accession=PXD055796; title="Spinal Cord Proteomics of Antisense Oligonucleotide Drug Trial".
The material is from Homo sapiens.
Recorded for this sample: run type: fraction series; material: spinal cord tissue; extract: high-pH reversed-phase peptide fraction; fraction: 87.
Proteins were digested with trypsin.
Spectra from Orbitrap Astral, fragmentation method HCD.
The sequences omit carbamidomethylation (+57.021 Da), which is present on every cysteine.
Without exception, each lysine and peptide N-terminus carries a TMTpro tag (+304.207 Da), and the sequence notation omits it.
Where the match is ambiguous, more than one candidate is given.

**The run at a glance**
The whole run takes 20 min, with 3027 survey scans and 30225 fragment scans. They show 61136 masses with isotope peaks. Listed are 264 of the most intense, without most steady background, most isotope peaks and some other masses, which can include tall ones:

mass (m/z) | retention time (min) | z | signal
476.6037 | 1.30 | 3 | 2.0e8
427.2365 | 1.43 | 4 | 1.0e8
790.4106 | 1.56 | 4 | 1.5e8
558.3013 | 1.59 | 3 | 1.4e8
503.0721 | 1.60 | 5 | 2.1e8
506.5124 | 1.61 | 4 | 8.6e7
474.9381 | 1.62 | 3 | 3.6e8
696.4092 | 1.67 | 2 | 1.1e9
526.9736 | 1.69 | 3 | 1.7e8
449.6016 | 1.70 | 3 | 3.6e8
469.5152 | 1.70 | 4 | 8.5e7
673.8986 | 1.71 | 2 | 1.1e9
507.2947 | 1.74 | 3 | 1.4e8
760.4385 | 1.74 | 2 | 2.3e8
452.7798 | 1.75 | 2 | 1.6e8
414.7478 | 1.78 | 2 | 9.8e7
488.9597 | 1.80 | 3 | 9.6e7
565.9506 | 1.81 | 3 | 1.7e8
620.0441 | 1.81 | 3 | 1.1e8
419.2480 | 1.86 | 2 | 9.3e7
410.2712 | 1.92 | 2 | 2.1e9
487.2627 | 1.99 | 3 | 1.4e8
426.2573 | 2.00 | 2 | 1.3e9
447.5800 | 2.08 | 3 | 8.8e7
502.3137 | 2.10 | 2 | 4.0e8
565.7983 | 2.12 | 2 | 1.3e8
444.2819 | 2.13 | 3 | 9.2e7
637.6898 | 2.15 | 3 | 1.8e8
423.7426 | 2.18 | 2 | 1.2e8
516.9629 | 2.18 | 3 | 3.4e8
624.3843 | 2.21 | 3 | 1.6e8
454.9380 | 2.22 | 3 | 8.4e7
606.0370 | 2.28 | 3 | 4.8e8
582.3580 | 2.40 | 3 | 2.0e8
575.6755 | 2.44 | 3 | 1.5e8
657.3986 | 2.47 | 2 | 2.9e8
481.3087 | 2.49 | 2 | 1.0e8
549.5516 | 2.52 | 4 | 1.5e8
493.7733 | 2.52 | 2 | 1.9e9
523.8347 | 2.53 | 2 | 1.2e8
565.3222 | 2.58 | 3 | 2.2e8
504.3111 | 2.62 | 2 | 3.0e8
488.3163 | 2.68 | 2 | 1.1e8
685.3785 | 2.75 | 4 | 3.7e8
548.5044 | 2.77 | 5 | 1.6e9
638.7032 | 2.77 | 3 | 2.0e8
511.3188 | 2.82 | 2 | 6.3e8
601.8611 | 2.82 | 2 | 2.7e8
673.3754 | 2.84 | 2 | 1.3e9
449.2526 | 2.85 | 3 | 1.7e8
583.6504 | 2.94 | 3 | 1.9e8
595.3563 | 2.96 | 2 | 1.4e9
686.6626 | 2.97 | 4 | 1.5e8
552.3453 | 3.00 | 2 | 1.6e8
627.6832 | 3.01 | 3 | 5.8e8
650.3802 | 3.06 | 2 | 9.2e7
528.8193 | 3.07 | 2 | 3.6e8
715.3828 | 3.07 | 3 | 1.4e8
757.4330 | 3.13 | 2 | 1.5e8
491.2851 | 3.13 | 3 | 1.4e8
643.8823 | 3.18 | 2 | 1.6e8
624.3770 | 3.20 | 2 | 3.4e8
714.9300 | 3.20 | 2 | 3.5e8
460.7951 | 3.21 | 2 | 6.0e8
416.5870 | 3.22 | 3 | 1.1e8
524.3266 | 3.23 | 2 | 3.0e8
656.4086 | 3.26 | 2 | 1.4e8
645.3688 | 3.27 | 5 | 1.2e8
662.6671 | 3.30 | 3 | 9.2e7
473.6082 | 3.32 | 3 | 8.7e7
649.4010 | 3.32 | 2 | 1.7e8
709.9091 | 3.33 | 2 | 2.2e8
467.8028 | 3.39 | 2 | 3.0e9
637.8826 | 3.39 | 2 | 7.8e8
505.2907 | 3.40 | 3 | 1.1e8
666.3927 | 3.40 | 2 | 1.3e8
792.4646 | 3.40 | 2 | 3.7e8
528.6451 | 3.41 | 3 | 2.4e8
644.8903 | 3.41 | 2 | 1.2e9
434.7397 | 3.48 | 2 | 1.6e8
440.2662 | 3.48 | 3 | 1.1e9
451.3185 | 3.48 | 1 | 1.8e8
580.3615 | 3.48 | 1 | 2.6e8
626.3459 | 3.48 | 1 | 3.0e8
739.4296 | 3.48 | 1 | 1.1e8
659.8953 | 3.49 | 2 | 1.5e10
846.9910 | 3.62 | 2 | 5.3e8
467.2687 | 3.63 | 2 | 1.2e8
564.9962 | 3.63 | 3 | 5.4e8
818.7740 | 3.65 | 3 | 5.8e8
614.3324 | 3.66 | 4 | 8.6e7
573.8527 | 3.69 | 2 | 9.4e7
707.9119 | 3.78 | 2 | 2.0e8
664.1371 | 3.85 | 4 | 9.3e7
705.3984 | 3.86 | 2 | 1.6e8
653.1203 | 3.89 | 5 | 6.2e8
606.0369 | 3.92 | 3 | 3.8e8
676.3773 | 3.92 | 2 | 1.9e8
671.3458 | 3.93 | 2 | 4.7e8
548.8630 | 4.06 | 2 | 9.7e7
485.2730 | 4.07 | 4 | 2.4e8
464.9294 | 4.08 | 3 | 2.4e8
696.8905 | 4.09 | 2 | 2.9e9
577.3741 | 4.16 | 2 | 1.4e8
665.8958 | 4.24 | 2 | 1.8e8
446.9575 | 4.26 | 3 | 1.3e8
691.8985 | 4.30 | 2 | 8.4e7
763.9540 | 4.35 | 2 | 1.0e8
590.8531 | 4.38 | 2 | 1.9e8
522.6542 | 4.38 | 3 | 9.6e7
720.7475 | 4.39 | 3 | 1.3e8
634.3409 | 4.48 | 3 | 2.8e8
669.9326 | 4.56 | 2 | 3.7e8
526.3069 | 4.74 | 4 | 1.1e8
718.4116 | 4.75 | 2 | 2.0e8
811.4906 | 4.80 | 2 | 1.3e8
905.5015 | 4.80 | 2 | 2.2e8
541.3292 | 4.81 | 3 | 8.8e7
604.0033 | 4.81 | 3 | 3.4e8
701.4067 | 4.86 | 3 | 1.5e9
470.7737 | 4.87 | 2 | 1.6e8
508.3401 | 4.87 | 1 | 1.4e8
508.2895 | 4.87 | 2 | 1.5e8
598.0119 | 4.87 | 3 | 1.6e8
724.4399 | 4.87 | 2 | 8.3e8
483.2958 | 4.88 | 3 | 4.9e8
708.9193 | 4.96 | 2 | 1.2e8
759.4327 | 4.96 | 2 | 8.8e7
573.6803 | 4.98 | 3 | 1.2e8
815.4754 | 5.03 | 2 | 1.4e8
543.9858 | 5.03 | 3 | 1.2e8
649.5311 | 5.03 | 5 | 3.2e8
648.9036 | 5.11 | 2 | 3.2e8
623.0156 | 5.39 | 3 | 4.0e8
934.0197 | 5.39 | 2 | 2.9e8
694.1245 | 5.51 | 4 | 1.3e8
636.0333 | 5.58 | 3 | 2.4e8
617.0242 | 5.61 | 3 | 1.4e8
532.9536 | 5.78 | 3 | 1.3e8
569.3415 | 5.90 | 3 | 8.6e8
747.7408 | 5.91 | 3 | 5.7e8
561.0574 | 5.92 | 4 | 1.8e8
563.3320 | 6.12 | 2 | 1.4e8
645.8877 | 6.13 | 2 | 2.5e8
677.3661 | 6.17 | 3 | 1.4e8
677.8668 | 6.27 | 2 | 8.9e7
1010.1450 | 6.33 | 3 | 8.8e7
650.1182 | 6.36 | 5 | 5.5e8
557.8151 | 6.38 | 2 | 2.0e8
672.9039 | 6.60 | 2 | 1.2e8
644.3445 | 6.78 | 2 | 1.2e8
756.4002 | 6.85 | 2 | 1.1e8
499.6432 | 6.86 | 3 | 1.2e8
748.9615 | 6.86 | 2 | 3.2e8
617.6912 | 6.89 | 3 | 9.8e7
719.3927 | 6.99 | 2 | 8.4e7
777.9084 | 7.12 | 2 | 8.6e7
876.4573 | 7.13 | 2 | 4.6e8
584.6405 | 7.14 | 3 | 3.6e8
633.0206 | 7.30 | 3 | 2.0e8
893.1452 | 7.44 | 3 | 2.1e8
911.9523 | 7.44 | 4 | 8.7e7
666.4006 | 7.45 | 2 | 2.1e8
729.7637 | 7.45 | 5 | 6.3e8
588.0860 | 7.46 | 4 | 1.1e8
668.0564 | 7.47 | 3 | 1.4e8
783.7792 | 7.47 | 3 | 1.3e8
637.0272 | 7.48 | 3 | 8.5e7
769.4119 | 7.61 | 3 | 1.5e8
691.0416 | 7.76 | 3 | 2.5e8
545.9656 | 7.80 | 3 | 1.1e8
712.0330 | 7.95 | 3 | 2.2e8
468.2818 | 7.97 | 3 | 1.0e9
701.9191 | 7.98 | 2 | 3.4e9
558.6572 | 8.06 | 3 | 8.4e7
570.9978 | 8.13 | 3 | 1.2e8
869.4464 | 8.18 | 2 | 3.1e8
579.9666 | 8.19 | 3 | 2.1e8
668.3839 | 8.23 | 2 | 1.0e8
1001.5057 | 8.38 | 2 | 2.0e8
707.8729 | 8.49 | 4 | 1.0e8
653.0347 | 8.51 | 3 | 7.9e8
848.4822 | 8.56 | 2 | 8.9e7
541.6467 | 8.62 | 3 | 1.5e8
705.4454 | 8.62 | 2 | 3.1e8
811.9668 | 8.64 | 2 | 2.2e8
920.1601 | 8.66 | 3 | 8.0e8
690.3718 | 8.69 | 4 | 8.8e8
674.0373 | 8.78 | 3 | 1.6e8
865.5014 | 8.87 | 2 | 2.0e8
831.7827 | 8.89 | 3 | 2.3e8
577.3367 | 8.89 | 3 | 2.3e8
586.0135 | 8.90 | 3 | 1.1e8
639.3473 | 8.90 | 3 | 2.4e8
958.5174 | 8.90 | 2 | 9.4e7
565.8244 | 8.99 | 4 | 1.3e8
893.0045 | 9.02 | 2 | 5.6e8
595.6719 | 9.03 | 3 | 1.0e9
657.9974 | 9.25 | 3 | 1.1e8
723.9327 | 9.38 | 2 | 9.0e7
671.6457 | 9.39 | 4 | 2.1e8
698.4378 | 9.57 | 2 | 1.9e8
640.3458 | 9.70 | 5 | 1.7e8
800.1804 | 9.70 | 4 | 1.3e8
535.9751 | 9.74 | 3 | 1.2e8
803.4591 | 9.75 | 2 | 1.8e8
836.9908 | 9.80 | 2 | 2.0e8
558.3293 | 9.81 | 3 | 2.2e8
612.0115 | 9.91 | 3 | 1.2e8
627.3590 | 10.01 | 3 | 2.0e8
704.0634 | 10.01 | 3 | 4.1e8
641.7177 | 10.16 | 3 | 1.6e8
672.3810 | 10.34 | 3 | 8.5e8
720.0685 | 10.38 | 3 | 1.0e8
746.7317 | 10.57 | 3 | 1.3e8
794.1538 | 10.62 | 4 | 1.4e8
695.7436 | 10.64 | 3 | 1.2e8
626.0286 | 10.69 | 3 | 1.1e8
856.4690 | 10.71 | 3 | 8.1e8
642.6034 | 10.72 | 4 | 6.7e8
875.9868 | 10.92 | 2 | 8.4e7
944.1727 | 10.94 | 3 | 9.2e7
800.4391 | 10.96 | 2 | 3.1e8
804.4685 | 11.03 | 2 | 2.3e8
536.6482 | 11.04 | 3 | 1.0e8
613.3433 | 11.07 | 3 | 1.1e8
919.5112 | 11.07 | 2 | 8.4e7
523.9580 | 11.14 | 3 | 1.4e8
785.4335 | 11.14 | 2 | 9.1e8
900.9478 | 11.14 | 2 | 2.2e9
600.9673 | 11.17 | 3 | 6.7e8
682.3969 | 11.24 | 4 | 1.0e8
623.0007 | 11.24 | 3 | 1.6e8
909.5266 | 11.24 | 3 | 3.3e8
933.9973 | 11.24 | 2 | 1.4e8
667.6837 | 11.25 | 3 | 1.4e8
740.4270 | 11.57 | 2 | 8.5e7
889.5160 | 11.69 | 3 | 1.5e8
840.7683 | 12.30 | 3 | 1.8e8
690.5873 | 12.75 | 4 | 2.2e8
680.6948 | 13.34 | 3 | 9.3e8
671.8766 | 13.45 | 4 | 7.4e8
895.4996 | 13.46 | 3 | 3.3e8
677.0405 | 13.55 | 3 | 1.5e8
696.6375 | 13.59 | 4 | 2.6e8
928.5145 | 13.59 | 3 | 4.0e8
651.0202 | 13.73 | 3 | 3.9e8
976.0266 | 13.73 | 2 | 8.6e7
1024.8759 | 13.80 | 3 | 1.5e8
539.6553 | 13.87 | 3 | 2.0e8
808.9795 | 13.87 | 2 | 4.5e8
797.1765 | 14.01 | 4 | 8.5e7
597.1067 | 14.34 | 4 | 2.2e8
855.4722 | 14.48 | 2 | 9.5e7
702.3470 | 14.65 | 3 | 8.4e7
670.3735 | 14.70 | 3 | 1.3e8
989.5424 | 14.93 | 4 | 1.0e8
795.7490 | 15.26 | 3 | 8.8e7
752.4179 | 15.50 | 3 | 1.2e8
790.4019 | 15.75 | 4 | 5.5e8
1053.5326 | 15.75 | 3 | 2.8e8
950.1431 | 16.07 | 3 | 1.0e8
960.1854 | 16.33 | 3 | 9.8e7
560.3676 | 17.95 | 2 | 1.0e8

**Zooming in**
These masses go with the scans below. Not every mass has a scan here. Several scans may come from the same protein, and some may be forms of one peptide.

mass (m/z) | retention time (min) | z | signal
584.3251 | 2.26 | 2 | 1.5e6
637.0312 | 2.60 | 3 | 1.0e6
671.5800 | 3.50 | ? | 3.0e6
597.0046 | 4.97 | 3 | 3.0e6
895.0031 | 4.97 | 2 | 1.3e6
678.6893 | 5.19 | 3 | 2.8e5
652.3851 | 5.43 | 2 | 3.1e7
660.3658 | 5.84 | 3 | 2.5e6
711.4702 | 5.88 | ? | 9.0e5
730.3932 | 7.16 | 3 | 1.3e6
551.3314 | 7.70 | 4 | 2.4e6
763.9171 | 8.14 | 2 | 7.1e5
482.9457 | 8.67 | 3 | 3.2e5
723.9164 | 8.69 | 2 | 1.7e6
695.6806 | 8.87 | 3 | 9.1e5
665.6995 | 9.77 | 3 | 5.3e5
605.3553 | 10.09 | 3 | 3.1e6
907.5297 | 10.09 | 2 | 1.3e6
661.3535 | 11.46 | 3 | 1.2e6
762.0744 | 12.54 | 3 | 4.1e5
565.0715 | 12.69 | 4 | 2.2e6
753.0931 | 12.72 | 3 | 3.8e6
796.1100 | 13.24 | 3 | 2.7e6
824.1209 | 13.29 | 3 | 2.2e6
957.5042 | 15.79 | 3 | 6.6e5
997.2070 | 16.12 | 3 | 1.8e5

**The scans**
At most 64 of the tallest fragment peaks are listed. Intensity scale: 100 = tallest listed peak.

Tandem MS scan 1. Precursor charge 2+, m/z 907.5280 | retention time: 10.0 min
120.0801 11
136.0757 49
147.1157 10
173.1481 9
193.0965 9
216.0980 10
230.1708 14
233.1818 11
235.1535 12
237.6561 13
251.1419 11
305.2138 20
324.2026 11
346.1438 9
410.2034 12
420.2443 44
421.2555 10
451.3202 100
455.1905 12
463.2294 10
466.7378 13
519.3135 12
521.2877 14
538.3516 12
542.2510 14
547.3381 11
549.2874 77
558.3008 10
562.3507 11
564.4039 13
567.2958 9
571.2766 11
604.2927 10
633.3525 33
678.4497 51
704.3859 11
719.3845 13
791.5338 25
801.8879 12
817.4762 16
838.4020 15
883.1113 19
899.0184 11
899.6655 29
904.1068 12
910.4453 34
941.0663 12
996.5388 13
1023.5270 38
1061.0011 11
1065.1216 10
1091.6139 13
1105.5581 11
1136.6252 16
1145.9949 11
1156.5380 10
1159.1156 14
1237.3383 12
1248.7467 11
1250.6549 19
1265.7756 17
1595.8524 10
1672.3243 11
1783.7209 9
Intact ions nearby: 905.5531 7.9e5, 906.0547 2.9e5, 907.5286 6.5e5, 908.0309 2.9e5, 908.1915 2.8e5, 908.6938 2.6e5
Fragment ions:
451.3202 → y1
564.4039 → y2
678.4497 → y3
791.5338 → y4
1265.7756 → y8
420.2443 → b1
549.2874 → b2
910.4453 → b5
1023.5270 → b6
1136.6252 → b7
1250.6549 → b8
1248.7467 → y8-17
521.2877 → a2
899.0184 → p-17^2+
136.0757 → immonium Y
305.2138 → cleaved tag
Interpretation: DEPTYILNIK
Match probability: 0.99
Alternative assignments: none
Source protein: Apolipoprotein B-100 (APOB, P04114)

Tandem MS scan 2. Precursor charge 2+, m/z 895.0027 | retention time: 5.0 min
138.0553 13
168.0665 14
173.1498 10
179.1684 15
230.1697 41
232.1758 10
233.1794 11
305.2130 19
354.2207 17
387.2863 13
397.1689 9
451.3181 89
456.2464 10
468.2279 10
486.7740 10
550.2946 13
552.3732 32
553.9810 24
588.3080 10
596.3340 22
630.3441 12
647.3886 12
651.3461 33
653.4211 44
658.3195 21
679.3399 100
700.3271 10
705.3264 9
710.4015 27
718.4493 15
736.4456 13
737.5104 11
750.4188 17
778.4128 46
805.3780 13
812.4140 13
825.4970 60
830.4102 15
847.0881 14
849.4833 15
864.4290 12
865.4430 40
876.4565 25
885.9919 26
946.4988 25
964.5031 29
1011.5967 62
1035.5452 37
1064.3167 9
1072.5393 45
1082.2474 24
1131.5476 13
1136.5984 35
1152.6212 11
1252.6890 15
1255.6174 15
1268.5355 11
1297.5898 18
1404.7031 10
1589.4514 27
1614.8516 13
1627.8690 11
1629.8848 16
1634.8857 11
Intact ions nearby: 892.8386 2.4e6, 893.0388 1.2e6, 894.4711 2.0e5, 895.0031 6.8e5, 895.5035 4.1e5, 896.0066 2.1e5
Fragment ions:
451.3181 → y1
552.3732 → y2
653.4211 → y3
825.4970 → y5
1011.5967 → y7
550.2946 → b2
679.3399 → b3
778.4128 → b4
865.4430 → b5
964.5031 → b6
1035.5452 → b7
1136.5984 → b8
736.4456 → y4-18
946.4988 → b6-18
651.3461 → a3
885.9919 → p-18^2+
305.2130 → cleaved tag
Interpretation: NMEVSVATTTK
Match probability: 0.99
Alternative assignments: none
Source protein: Apolipoprotein B-100 (APOB, P04114)

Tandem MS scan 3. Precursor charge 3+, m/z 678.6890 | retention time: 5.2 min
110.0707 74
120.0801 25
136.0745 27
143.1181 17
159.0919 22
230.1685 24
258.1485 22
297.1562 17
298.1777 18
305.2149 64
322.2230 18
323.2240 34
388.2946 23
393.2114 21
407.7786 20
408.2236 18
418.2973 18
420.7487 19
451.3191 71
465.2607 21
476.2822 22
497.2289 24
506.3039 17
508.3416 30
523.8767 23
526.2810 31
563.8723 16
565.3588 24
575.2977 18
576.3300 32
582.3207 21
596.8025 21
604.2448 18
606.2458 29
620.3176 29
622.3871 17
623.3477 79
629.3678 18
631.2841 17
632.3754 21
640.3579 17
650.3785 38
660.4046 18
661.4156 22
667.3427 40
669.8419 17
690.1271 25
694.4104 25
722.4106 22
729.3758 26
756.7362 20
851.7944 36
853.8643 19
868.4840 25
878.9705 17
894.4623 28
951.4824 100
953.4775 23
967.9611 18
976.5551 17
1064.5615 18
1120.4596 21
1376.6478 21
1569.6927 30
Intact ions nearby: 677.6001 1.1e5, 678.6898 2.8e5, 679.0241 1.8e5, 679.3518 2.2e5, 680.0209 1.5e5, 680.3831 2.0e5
Fragment ions:
451.3191 → y1
508.3416 → y2
622.3871 → y3
476.2822 → b2
623.3477 → b3
722.4106 → b4
894.4623 → b6
951.4824 → b7
1064.5615 → b8
953.4775 → y6-17
120.0801 → immonium F
305.2149 → cleaved tag
Interpretation: NGFVGDGISTCNGK
Match probability: 0.99
Alternative assignments: none
Source protein: Stabilin-1 (STAB1, Q9NY15)

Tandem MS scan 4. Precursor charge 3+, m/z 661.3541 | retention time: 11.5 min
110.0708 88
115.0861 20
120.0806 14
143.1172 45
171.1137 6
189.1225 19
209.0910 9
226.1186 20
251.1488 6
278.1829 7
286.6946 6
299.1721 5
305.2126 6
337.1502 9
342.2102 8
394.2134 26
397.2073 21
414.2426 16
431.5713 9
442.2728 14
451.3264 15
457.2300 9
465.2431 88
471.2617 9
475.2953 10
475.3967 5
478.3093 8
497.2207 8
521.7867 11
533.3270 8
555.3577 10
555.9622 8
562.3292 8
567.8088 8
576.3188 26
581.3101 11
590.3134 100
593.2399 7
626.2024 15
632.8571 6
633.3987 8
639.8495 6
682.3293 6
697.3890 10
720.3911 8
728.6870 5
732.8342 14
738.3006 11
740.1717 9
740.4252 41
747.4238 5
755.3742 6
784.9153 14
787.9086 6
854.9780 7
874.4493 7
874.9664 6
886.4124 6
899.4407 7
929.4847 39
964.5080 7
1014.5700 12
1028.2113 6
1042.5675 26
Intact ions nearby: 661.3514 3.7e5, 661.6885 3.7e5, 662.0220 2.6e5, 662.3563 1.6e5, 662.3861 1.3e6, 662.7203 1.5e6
Fragment ions:
189.1225 → y2
442.2728 → b1
555.3577 → b2
278.1829 → b2^2+
342.2102 → b3^2+
929.4847 → b5
465.2431 → b5^2+
1042.5675 → b6
521.7867 → b6^2+
590.3134 → b7^2+
720.3911 → b9^2+
784.9153 → b10^2+
171.1137 → y2-18
299.1721 → y3-18
397.2073 → y4-17
581.3101 → b7-18^2+
1014.5700 → a6
226.1186 → internal PQ
251.1488 → internal IH
497.2207 → internal MDIH
110.0708 → immonium H
120.0806 → immonium F
305.2126 → cleaved tag
Interpretation: HLQMDIHIFEPQGI
Match probability: 0.99
Alternative assignments: none
Source protein: Inter-alpha-trypsin inhibitor heavy chain H4 (ITIH4, Q14624)

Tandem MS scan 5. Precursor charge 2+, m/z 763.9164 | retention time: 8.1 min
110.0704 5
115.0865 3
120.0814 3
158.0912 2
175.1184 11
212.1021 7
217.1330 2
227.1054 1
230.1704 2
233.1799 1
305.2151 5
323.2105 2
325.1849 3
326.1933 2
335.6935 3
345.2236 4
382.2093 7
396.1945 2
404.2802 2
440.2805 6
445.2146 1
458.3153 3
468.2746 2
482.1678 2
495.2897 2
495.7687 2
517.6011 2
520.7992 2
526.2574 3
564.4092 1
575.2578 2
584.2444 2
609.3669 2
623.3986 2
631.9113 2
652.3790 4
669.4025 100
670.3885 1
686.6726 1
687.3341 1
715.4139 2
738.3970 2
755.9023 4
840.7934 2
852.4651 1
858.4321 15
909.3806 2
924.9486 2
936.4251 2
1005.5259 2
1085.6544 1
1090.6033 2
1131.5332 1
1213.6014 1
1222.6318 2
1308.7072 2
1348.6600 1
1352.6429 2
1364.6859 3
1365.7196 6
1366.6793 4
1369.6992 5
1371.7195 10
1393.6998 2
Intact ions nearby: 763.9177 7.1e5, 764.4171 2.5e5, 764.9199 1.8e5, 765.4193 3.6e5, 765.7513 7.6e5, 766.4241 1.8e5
Fragment ions:
175.1184 → y1
345.2236 → y3
669.4025 → y6
468.2746 → b1
858.4321 → b4
158.0912 → y1-17
652.3790 → y6-17
440.2805 → a1
715.4139 → a3
212.1021 → internal PN
325.1849 → internal PNL
382.2093 → internal PNLG
495.2897 → internal PNLGI
120.0814 → immonium F
305.2151 → cleaved tag
Interpretation: YQFDPNLGIR
Match probability: 0.55
Alternative assignments: another sequence or form (0.45)
Source protein: Proteasome adapter and scaffold protein ECM29 (ECPAS, Q5VYK3), if the peptide is right

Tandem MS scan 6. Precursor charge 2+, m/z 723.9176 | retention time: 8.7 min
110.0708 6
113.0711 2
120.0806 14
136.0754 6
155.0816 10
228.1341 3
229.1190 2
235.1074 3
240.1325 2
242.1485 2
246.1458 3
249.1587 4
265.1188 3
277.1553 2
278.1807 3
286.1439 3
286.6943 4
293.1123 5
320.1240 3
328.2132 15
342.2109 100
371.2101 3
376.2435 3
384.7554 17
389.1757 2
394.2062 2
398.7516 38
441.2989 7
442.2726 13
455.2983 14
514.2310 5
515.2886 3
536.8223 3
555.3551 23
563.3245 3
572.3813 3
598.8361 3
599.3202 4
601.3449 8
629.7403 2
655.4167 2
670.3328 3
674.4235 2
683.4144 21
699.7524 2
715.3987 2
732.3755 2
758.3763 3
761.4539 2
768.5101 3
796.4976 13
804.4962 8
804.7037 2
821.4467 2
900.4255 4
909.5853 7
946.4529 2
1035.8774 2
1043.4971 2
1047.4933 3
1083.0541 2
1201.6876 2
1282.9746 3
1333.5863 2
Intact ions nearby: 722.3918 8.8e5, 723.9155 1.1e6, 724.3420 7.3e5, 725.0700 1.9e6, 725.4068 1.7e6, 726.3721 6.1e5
Fragment ions:
246.1458 → y2
442.2726 → b1
555.3551 → b2
683.4144 → b3
796.4976 → b4
398.7516 → b4^2+
909.5853 → b5
455.2983 → b5^2+
536.8223 → b6^2+
1201.6876 → b7
601.3449 → b7^2+
228.1341 → y2-18
229.1190 → y2-17
655.4167 → a3
715.3987 → p-17^2+
110.0708 → immonium H
136.0754 → immonium Y
Interpretation: HLQIIYEIN
Match probability: 0.99
Alternative assignments: none
Source protein: Glycogen phosphorylase, muscle form (PYGM, P11217)

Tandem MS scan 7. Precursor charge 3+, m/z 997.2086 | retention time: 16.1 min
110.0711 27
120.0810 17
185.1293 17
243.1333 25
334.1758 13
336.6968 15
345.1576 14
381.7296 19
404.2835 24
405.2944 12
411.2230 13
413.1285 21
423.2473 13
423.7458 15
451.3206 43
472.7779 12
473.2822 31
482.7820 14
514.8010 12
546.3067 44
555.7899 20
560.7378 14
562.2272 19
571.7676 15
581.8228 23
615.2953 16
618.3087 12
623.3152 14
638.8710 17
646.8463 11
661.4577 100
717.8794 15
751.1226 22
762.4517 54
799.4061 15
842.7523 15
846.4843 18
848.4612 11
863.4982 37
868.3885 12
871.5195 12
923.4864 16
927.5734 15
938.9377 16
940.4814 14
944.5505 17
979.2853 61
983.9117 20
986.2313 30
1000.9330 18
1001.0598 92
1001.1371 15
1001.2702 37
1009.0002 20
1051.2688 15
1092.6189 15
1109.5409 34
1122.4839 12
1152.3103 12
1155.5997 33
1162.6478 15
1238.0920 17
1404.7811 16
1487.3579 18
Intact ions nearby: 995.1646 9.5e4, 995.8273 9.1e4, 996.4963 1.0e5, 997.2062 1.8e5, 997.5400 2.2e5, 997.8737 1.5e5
Fragment ions:
451.3206 → y1
661.4577 → y3
404.2835 → b1
762.4517 → b4
863.4982 → b5
1162.6478 → b8
1404.7811 → b10
944.5505 → b6-18
411.2230 → internal EAIP
120.0810 → immonium F
Interpretation: VNLMTVEALEEGDYFEAIPLK
Match probability: 0.90
Alternative assignments: none
Source protein: Calmin (CLMN, Q96JQ2)

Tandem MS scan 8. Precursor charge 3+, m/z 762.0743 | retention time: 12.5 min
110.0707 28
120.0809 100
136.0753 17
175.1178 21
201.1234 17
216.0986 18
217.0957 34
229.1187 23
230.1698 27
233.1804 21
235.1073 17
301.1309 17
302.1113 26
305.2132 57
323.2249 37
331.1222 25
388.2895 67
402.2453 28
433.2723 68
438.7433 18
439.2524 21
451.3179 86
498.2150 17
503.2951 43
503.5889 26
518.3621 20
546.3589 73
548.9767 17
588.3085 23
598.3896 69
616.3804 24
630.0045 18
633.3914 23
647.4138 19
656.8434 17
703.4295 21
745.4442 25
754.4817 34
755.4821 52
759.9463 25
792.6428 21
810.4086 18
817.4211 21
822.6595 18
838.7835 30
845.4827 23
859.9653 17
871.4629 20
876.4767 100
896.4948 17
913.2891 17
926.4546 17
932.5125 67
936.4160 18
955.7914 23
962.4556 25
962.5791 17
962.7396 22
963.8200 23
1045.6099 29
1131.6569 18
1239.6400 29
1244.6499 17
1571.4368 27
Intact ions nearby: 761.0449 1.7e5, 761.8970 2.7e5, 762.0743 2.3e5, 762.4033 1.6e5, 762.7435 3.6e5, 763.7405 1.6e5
Fragment ions:
175.1178 → y1
402.2453 → y4
503.2951 → y5
616.3804 → y6
845.4827 → y8
932.5125 → y9
1045.6099 → y10
433.2723 → b1
546.3589 → b2
633.3914 → b3
876.4767 → b5
1239.6400 → b8
1244.6499 → y12-17
817.4211 → y15-18^2+
518.3621 → a2
120.0809 → immonium F
305.2132 → cleaved tag
Interpretation: QISQDFSELSTQLTGVAR
Match probability: 0.99
Alternative assignments: none
Source protein: Vacuolar fusion protein MON1 homolog A (MON1A, Q86VX9)

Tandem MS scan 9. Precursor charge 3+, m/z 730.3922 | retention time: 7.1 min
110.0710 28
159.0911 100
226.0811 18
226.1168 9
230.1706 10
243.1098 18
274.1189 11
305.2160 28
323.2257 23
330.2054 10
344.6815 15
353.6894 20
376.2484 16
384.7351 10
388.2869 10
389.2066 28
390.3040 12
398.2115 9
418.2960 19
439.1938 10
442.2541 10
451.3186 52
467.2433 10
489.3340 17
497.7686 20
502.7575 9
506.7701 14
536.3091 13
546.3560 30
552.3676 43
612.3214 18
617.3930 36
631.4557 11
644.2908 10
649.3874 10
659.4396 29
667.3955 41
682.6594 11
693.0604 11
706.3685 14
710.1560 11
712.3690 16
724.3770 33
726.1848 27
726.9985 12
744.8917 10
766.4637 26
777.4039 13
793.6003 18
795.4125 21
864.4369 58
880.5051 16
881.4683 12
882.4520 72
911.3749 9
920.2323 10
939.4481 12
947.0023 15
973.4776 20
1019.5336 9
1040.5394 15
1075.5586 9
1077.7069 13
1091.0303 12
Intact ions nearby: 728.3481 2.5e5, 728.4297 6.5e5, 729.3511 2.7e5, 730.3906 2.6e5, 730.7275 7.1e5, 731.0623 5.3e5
Fragment ions:
451.3186 → y1
552.3676 → y2
667.3955 → y3
766.4637 → y4
880.5051 → y5
536.3091 → b3
724.3770 → b5
795.4125 → b6
882.4520 → b7
649.3874 → y3-18
706.3685 → b5-18
777.4039 → b6-18
864.4369 → b7-18
159.0911 → immonium W
305.2160 → cleaved tag
Interpretation: SGSSTASWIQNVDTK
Match probability: 0.99
Alternative assignments: none
Source protein: Apolipoprotein B-100 (APOB, P04114)

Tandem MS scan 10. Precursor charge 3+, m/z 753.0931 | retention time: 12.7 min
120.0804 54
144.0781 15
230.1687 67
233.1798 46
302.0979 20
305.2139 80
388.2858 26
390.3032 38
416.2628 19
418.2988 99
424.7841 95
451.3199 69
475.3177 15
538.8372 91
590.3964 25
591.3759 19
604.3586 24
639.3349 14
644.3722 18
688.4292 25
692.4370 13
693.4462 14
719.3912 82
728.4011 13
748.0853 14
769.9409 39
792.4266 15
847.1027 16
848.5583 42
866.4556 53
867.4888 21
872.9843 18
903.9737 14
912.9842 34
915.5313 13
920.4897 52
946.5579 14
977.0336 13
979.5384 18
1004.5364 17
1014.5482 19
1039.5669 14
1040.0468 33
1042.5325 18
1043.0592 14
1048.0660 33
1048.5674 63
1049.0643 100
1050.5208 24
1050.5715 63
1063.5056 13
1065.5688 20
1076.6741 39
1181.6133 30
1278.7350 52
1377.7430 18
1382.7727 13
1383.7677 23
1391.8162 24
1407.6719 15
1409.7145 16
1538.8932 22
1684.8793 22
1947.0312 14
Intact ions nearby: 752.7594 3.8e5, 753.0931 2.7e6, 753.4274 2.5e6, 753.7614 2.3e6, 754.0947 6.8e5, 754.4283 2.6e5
Fragment ions:
451.3199 → y1
848.5583 → y4
424.7841 → y4^2+
1076.6741 → y6
538.8372 → y6^2+
1278.7350 → y8
1391.8162 → y9
1538.8932 → y10
769.9409 → y10^2+
920.4897 → y13^2+
418.2988 → b1
475.3177 → b2
604.3586 → b3
719.3912 → b4
866.4556 → b5
979.5384 → b6
1181.6133 → b8
1409.7145 → b10
903.9737 → b13^2+
590.3964 → y2-17
946.5579 → y5-17
1048.5674 → b7-18
390.3032 → a1
302.0979 → internal GED
120.0804 → immonium F
305.2139 → cleaved tag
Interpretation: IGEDFISDLDQLRK
Match probability: 0.99
Alternative assignments: none
Source protein: Glycogen phosphorylase, muscle form (PYGM, P11217)

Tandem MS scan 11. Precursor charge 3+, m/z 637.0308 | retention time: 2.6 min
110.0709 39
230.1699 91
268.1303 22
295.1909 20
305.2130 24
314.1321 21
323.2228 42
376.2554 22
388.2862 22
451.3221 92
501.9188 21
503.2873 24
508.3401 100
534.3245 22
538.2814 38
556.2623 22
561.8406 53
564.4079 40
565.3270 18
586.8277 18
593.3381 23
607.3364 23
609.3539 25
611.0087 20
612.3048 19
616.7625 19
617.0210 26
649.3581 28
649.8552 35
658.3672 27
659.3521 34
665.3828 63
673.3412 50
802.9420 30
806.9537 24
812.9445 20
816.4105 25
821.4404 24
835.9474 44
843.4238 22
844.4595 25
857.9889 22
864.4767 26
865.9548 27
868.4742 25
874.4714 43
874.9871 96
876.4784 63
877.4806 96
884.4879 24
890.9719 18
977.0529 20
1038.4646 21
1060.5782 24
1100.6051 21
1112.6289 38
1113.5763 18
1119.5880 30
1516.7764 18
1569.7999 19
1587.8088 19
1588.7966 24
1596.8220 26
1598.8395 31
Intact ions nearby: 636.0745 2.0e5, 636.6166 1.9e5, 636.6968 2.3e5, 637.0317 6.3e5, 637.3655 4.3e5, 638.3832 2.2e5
Fragment ions:
451.3221 → y1
564.4079 → y2
295.1909 → b2^2+
673.3412 → b10^2+
1119.5880 → y8-17
884.4879 → b6-17
305.2130 → cleaved tag
Interpretation: QRPSGAMPSEIK
Match probability: 0.90
Alternative assignments: none
Source protein: Noggin (NOG, Q13253)

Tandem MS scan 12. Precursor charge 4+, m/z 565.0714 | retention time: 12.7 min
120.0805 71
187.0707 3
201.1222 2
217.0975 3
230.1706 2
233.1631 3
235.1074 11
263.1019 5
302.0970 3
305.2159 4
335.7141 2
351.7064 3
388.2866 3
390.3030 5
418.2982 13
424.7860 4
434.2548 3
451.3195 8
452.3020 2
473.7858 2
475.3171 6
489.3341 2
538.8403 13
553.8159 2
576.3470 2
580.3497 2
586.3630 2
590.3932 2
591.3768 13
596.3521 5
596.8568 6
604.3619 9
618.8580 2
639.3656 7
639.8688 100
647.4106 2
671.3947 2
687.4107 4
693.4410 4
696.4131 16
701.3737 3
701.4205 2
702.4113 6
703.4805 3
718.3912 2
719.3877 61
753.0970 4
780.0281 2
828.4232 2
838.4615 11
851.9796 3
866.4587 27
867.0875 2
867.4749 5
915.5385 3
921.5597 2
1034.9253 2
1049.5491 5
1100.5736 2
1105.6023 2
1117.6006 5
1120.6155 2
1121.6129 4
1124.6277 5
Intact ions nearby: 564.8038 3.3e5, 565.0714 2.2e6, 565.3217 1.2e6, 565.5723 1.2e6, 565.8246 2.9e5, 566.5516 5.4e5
Same neutral mass as scan 10, in a different charge state and at about the same time. The peaks in common include that scan's b1, b2, b3, b4, b5, y1, y4^2+ and y6^2+.
Fragment ions:
451.3195 → y1
424.7860 → y4^2+
538.8403 → y6^2+
596.3521 → y7^2+
639.8688 → y8^2+
696.4131 → y9^2+
418.2982 → b1
475.3171 → b2
604.3619 → b3
719.3877 → b4
866.4587 → b5
590.3932 → y2-17
703.4805 → y3-17
473.7858 → y5-17^2+
687.4107 → y9-18^2+
701.3737 → b4-18
390.3030 → a1
838.4615 → a5
753.0970 → p^3+
187.0707 → internal GE
201.1222 → internal IS
235.1074 → internal DF-28
263.1019 → internal DF
302.0970 → internal GED
120.0805 → immonium F
305.2159 → cleaved tag
596.8568 → y7^2+ M+1
Interpretation: IGEDFISDLDQLRK
Match probability: 0.99
Alternative assignments: none
Source protein: Glycogen phosphorylase, muscle form (PYGM, P11217)

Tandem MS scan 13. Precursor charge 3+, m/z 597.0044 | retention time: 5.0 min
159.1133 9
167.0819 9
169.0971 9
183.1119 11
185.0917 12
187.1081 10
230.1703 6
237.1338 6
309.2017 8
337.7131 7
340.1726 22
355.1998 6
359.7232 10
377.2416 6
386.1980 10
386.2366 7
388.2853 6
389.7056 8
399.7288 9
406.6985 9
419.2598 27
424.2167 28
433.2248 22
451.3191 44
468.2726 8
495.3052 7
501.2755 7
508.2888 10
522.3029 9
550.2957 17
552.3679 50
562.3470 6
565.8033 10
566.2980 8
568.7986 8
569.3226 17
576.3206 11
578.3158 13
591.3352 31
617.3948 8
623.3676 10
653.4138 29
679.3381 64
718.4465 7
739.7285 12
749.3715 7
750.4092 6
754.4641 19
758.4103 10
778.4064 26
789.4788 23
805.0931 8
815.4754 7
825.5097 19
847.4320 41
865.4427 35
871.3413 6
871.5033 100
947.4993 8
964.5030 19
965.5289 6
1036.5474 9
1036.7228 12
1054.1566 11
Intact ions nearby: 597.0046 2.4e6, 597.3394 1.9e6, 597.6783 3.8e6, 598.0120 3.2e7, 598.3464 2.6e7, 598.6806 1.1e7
Same neutral mass as scan 2, in a different charge state and at about the same time. Shared peaks include that scan's b3, b4, b5, b6, y1, y2, y3 and y5.
Fragment ions:
451.3191 → y1
552.3679 → y2
653.4138 → y3
754.4641 → y4
825.5097 → y5
419.2598 → b1
550.2957 → b2
679.3381 → b3
778.4064 → b4
865.4427 → b5
964.5030 → b6
847.4320 → b5-18
522.3029 → a2
750.4092 → a4
591.3352 → p-17^3+
159.1133 → internal VS-28
169.0971 → internal VS-18
187.1081 → internal VS
Interpretation: NMEVSVATTTK
Match probability: 0.99
Alternative assignments: none
Source protein: Apolipoprotein B-100 (APOB, P04114)

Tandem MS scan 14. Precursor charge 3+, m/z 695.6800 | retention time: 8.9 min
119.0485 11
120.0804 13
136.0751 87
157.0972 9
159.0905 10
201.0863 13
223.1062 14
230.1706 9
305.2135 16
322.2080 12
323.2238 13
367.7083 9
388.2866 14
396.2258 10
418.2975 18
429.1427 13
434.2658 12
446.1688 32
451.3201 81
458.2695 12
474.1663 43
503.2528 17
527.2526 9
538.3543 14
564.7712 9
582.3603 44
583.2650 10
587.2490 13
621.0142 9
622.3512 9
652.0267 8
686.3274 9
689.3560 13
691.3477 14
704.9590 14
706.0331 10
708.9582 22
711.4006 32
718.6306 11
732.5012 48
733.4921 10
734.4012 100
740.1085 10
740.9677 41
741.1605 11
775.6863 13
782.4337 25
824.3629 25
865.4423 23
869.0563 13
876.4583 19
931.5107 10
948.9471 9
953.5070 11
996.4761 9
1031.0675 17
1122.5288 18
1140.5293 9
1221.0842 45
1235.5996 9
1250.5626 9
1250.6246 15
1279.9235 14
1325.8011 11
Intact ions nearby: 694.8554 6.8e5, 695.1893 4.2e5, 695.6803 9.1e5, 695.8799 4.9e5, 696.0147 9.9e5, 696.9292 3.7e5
Fragment ions:
451.3201 → y1
582.3603 → y2
711.4006 → y3
782.4337 → y4
418.2975 → b1
734.4012 → b4
865.4423 → b5
996.4761 → b6
1140.5293 → b8
1122.5288 → b8-18
136.0751 → immonium Y
305.2135 → cleaved tag
Interpretation: LSNDMMGSYAEMK
Match probability: 0.99
Alternative assignments: none
Source protein: Apolipoprotein B-100 (APOB, P04114)

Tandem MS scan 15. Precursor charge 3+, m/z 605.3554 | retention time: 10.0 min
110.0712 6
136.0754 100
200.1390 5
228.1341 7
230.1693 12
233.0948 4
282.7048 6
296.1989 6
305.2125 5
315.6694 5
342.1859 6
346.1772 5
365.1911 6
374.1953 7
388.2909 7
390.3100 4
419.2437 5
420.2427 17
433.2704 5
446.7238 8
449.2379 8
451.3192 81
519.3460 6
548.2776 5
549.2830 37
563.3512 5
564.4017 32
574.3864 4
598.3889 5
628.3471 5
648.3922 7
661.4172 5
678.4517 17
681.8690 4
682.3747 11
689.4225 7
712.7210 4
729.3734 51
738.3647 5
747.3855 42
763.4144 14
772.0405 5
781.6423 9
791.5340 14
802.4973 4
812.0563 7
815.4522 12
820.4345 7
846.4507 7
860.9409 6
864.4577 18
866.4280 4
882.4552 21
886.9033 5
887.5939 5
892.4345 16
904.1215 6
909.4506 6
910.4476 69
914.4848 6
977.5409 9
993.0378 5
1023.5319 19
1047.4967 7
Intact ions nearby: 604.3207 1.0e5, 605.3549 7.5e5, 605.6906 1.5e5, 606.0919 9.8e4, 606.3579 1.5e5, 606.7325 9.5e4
The same neutral mass as scan 1, at another charge and at about the same time. Shared peaks include that scan's b1, b2, b5, b6, y1, y2, y3 and y4.
Fragment ions:
451.3192 → y1
564.4017 → y2
282.7048 → y2^2+
678.4517 → y3
791.5340 → y4
420.2427 → b1
549.2830 → b2
747.3855 → b4
910.4476 → b5
1023.5319 → b6
661.4172 → y3-17
887.5939 → y5-17
729.3734 → b4-18
892.4345 → b5-18
882.4552 → a5
200.1390 → internal LN-28
228.1341 → internal LN
136.0754 → immonium Y
305.2125 → cleaved tag
Interpretation: DEPTYILNIK
Match probability: 0.99
Alternative assignments: none
Source protein: Apolipoprotein B-100 (APOB, P04114)

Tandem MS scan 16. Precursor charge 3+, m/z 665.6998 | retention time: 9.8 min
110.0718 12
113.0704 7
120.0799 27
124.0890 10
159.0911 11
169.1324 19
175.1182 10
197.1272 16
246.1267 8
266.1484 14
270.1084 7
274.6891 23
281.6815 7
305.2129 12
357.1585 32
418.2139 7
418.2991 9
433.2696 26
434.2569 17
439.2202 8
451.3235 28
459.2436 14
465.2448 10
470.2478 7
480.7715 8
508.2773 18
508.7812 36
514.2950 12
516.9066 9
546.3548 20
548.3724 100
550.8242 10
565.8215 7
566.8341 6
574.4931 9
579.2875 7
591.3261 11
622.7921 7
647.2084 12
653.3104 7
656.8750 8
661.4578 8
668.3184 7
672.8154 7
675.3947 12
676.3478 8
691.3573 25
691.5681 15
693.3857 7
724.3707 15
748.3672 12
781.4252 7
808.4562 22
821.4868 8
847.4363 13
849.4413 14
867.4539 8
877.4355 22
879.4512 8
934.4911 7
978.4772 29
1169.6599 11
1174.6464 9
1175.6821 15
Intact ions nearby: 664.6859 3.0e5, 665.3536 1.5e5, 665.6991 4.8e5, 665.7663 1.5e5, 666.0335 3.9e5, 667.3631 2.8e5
Fragment ions:
451.3235 → y1
548.3724 → y2
274.6891 → y2^2+
661.4578 → y3
821.4868 → y4
781.4252 → y11^2+
434.2569 → b1
691.3573 → b4
877.4355 → b5
978.4772 → b6
550.8242 → y7-18^2+
849.4413 → a5
357.1585 → internal PVC
159.0911 → immonium W
305.2129 → cleaved tag
Interpretation: EGEAWTPVCLPK
Match probability: 0.99
Alternative assignments: none
Source protein: Vacuolar fusion protein MON1 homolog A (MON1A, Q86VX9)

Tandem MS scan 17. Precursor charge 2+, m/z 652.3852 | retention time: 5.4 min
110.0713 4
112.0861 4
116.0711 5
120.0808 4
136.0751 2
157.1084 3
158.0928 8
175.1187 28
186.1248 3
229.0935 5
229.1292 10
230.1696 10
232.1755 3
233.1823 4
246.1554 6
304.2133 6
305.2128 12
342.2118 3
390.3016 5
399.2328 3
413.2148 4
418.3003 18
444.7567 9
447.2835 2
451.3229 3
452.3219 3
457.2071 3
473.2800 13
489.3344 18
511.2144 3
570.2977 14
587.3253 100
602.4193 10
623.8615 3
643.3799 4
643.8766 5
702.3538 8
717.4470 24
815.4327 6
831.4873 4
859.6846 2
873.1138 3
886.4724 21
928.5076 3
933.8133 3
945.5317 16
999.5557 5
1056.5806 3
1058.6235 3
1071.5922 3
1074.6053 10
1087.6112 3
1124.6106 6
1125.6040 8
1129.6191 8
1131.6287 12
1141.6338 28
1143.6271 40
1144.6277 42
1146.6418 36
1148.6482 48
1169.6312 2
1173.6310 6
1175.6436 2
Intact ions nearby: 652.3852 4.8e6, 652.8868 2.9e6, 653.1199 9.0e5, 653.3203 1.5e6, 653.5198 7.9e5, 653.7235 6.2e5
Fragment ions:
175.1187 → y1
246.1554 → y2
473.2800 → y5
587.3253 → y6
702.3538 → y7
815.4327 → y8
886.4724 → y9
418.3003 → b1
489.3344 → b2
602.4193 → b3
717.4470 → b4
831.4873 → b5
945.5317 → b7
1058.6235 → b8
157.1084 → y1-18
158.0928 → y1-17
229.1292 → y2-17
342.2118 → y3-17
399.2328 → y4-17
570.2977 → y6-17
928.5076 → b7-17
390.3016 → a1
643.3799 → p-18^2+
643.8766 → p-17^2+
229.0935 → internal NGG
112.0861 → immonium R-17
305.2128 → cleaved tag
Interpretation: LALDNGGLAR
Match probability: 0.99
Alternative assignments: none
Source protein: Inter-alpha-trypsin inhibitor heavy chain H4 (ITIH4, Q14624)

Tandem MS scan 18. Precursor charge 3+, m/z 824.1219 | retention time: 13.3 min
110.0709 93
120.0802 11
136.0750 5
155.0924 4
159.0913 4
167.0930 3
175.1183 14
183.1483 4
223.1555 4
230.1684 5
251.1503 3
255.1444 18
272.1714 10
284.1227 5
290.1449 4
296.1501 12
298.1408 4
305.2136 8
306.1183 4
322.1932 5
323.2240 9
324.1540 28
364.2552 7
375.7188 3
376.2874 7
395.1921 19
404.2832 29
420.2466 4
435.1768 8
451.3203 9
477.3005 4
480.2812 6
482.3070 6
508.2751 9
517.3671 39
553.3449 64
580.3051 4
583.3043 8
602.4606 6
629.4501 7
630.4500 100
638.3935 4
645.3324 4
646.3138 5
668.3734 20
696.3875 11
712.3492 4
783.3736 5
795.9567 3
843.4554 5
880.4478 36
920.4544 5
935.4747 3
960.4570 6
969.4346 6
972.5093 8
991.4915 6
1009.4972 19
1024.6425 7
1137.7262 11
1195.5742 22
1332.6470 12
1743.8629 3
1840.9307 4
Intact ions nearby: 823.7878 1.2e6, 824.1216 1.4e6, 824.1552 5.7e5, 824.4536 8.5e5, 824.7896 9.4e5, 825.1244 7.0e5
Fragment ions:
175.1183 → y1
272.1714 → y2
482.3070 → y4
553.3449 → y5
668.3734 → y6
880.4478 → y8
1009.4972 → y9
1195.5742 → y10
920.4544 → y16^2+
404.2832 → b1
517.3671 → b2
630.4500 → b3
1024.6425 → b7
1137.7262 → b8
255.1444 → y2-17
991.4915 → y9-18
376.2874 → a1
602.4606 → a3
223.1555 → internal LH-28
251.1503 → internal LH
284.1227 → internal DAP
298.1408 → internal PEA
324.1540 → internal PPE
395.1921 → internal PPEA
508.2751 → internal PPEAL
645.3324 → internal PPEALH
110.0709 → immonium H
159.0913 → immonium W
305.2136 → cleaved tag
Interpretation: VLLPPEALHWEPDDAPIPR as its M+1 isotope
Match probability: 0.99
Alternative assignments: none
Source protein: Stabilin-1 (STAB1, Q9NY15)

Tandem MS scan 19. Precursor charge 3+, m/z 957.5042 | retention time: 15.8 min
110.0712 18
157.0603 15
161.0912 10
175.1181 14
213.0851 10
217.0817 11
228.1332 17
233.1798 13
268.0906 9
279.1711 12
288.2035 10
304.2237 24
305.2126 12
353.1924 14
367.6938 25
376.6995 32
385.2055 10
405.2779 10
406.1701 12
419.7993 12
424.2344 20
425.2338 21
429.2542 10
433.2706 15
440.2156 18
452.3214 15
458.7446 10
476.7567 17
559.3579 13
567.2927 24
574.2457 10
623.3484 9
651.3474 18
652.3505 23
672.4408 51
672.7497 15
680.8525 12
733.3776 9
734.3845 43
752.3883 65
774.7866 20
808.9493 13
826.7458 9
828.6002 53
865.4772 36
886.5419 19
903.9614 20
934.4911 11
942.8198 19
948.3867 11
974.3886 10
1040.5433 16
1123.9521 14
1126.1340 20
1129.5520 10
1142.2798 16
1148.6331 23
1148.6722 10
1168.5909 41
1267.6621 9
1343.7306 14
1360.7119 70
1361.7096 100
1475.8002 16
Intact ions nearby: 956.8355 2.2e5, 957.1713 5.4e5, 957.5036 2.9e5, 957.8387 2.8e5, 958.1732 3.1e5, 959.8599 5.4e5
Fragment ions:
175.1181 → y1
288.2035 → y2
559.3579 → y5
672.4408 → y6
886.5419 → y8
1148.6331 → y10
1360.7119 → y12
680.8525 → y12^2+
433.2706 → b1
651.3474 → b3
752.3883 → b4
865.4772 → b5
1168.5909 → b8
1267.6621 → b9
734.3845 → b4-18
934.4911 → b6-18
405.2779 → a1
623.3484 → a3
385.2055 → internal VDLG
305.2126 → cleaved tag
652.3505 → b3 M+1
1361.7096 → y12 M+1
Interpretation: QSMTLSSEVQIPDFDVDLGTILR as its M+2 isotope
Match probability: 0.99
Alternative assignments: none
Source protein: Apolipoprotein B-100 (APOB, P04114)

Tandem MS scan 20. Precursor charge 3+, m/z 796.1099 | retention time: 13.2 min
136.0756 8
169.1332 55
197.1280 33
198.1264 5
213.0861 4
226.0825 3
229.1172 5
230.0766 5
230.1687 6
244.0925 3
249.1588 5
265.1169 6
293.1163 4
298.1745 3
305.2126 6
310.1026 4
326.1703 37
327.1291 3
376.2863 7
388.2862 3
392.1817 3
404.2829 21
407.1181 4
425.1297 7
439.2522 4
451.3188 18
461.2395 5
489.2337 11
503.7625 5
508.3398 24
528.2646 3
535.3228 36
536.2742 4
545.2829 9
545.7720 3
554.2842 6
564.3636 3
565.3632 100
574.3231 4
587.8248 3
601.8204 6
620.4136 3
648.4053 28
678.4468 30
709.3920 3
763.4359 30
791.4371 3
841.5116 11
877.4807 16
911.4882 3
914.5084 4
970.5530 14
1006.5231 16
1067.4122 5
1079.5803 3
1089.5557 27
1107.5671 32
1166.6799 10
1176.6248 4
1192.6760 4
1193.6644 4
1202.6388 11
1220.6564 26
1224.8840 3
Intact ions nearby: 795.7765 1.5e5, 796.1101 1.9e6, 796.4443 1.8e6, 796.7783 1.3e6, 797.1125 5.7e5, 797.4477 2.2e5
Fragment ions:
451.3188 → y1
508.3398 → y2
565.3632 → y3
678.4468 → y4
841.5116 → y5
970.5530 → y6
1166.6799 → y8
404.2829 → b1
535.3228 → b2
648.4053 → b3
763.4359 → b4
877.4807 → b5
1006.5231 → b6
1107.5671 → b7
1220.6564 → b8
1089.5557 → b7-18
1202.6388 → b8-18
376.2863 → a1
620.4136 → a3
1193.6644 → p^2+
169.1332 → internal PV-28
197.1280 → internal PV
226.0825 → internal NE-18
229.1172 → internal ID
230.0766 → internal DN
244.0925 → internal NE
326.1703 → internal PVE
392.1817 → internal VEY
439.2522 → internal LPVE
489.2337 → internal PVEY
136.0756 → immonium Y
305.2126 → cleaved tag
Interpretation: VMIDNETLPVEYLGGK
Match probability: 0.99
Alternative assignments: none
Source protein: Carnitine O-acetyltransferase (CRAT, P43155)

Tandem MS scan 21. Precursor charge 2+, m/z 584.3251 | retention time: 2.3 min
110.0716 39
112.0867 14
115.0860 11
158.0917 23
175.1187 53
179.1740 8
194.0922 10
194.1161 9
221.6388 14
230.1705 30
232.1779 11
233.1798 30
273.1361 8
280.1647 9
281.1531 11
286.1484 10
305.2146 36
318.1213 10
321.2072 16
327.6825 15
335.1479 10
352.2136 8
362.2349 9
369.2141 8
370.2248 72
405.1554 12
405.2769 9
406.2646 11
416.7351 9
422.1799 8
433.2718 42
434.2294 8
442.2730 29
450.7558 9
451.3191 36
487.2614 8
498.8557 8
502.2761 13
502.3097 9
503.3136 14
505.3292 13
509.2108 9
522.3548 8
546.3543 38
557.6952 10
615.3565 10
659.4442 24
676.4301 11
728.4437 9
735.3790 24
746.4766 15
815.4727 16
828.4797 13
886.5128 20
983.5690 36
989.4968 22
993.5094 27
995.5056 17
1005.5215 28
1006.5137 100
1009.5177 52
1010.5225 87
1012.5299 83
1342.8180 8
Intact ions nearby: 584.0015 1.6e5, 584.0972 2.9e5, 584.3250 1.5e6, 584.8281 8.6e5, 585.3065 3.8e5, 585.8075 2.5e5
Fragment ions:
175.1187 → y1
335.1479 → y2
422.1799 → y3
509.2108 → y4
735.3790 → y6
433.2718 → b1
546.3543 → b2
659.4442 → b3
746.4766 → b4
158.0917 → y1-17
318.1213 → y2-17
405.1554 → y3-17
405.2769 → a1
112.0867 → immonium R-17
305.2146 → cleaved tag
Interpretation: QILSSCR
Match probability: 0.99
Alternative assignments: none
Source protein: Carnitine O-acetyltransferase (CRAT, P43155)

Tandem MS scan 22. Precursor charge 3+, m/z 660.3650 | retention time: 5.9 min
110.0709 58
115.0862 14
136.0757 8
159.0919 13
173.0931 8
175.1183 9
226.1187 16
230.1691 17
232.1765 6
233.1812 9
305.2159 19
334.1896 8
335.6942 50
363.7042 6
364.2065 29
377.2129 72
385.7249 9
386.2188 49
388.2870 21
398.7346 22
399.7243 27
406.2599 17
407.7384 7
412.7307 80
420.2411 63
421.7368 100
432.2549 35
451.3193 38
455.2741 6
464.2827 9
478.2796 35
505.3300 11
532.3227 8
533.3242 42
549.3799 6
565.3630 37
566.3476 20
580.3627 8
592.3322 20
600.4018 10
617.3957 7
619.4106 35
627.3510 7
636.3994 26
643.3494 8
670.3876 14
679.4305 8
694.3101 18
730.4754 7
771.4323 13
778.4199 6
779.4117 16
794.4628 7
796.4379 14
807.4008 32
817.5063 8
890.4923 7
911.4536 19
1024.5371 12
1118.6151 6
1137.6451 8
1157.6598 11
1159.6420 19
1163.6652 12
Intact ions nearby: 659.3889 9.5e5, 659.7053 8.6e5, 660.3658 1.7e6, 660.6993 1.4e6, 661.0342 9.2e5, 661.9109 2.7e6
Fragment ions:
451.3193 → y1
565.3630 → y2
636.3994 → y3
796.4379 → y4
911.4536 → y5
1024.5371 → y6
420.2411 → b1
533.3242 → b2
670.3876 → b3
335.6942 → b3^2+
771.4323 → b4
386.2188 → b4^2+
421.7368 → b5^2+
478.2796 → b6^2+
592.3322 → b8^2+
778.4199 → y4-18
779.4117 → y4-17
377.2129 → b4-18^2+
412.7307 → b5-18^2+
505.3300 → a2
173.0931 → internal TA
110.0709 → immonium H
305.2159 → cleaved tag
Interpretation: DIHTALLDCANK
Match probability: 0.99
Alternative assignments: none
Source protein: Mediator of RNA polymerase II transcription subunit 29 (MED29, Q9NX70)

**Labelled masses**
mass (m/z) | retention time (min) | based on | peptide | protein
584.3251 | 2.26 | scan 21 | QILSSCR | CRAT
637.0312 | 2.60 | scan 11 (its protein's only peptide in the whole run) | QRPSGAMPSEIK | NOG (rests on one peptide)
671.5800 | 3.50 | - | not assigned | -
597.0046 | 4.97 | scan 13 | NMEVSVATTTK | APOB
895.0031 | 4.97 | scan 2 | NMEVSVATTTK | APOB
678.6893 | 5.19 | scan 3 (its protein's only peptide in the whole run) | NGFVGDGISTCNGK | STAB1 (rests on one peptide)
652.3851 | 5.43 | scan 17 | LALDNGGLAR | ITIH4
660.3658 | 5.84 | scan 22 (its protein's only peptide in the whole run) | DIHTALLDCANK | MED29 (rests on one peptide)
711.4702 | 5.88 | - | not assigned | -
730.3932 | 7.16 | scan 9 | SGSSTASWIQNVDTK | APOB
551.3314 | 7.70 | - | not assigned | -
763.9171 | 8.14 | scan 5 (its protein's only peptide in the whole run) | YQFDPNLGIR (uncertain) | ECPAS, if the peptide is right (rests on one peptide)
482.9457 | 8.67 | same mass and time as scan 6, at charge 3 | HLQIIYEIN | PYGM
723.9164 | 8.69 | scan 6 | HLQIIYEIN | PYGM
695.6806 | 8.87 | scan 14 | LSNDMMGSYAEMK | APOB
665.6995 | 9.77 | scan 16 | EGEAWTPVCLPK | MON1A
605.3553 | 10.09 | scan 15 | DEPTYILNIK | APOB
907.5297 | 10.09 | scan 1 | DEPTYILNIK | APOB
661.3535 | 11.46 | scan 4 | HLQMDIHIFEPQGI | ITIH4
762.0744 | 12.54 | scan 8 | QISQDFSELSTQLTGVAR | MON1A
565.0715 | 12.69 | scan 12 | IGEDFISDLDQLRK | PYGM
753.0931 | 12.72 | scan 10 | IGEDFISDLDQLRK | PYGM
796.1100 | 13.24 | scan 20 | VMIDNETLPVEYLGGK | CRAT
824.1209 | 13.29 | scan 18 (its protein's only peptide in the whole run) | VLLPPEALHWEPDDAPIPR as its M+1 isotope | STAB1 (rests on one peptide)
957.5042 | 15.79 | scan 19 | QSMTLSSEVQIPDFDVDLGTILR as its M+2 isotope | APOB
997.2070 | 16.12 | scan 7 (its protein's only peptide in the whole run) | VNLMTVEALEEGDYFEAIPLK | CLMN (rests on one peptide)

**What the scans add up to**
- Scans 1, 2, 9, 13, 14, 15 and 19: 5 peptides of Apolipoprotein B-100 (APOB, P04114). These scans cover residues 148-157, 1056-1078, 1738-1750, 2241-2255 and 3420-3430 of its 4563 residues.
- Scans 3 and 18: 2 peptides of Stabilin-1 (STAB1, Q9NY15). These scans cover residues 1707-1725 and 2311-2324 of its 2570 residues.
- Scans 4 and 17: 2 peptides of Inter-alpha-trypsin inhibitor heavy chain H4 (ITIH4, Q14624). These scans cover residues 171-184 and 429-438 of its 930 residues.
- Scans 6, 10 and 12: 2 peptides of Glycogen phosphorylase, muscle form (PYGM, P11217). These scans cover residues 400-408 and 508-521 of its 842 residues.
- Scans 8 and 16: 2 peptides of Vacuolar fusion protein MON1 homolog A (MON1A, Q86VX9). These scans cover residues 186-203 and 457-468 of its 652 residues.
- Scans 20 and 21: 2 peptides of Carnitine O-acetyltransferase (CRAT, P43155). These scans cover residues 151-166 and 175-181 of its 626 residues.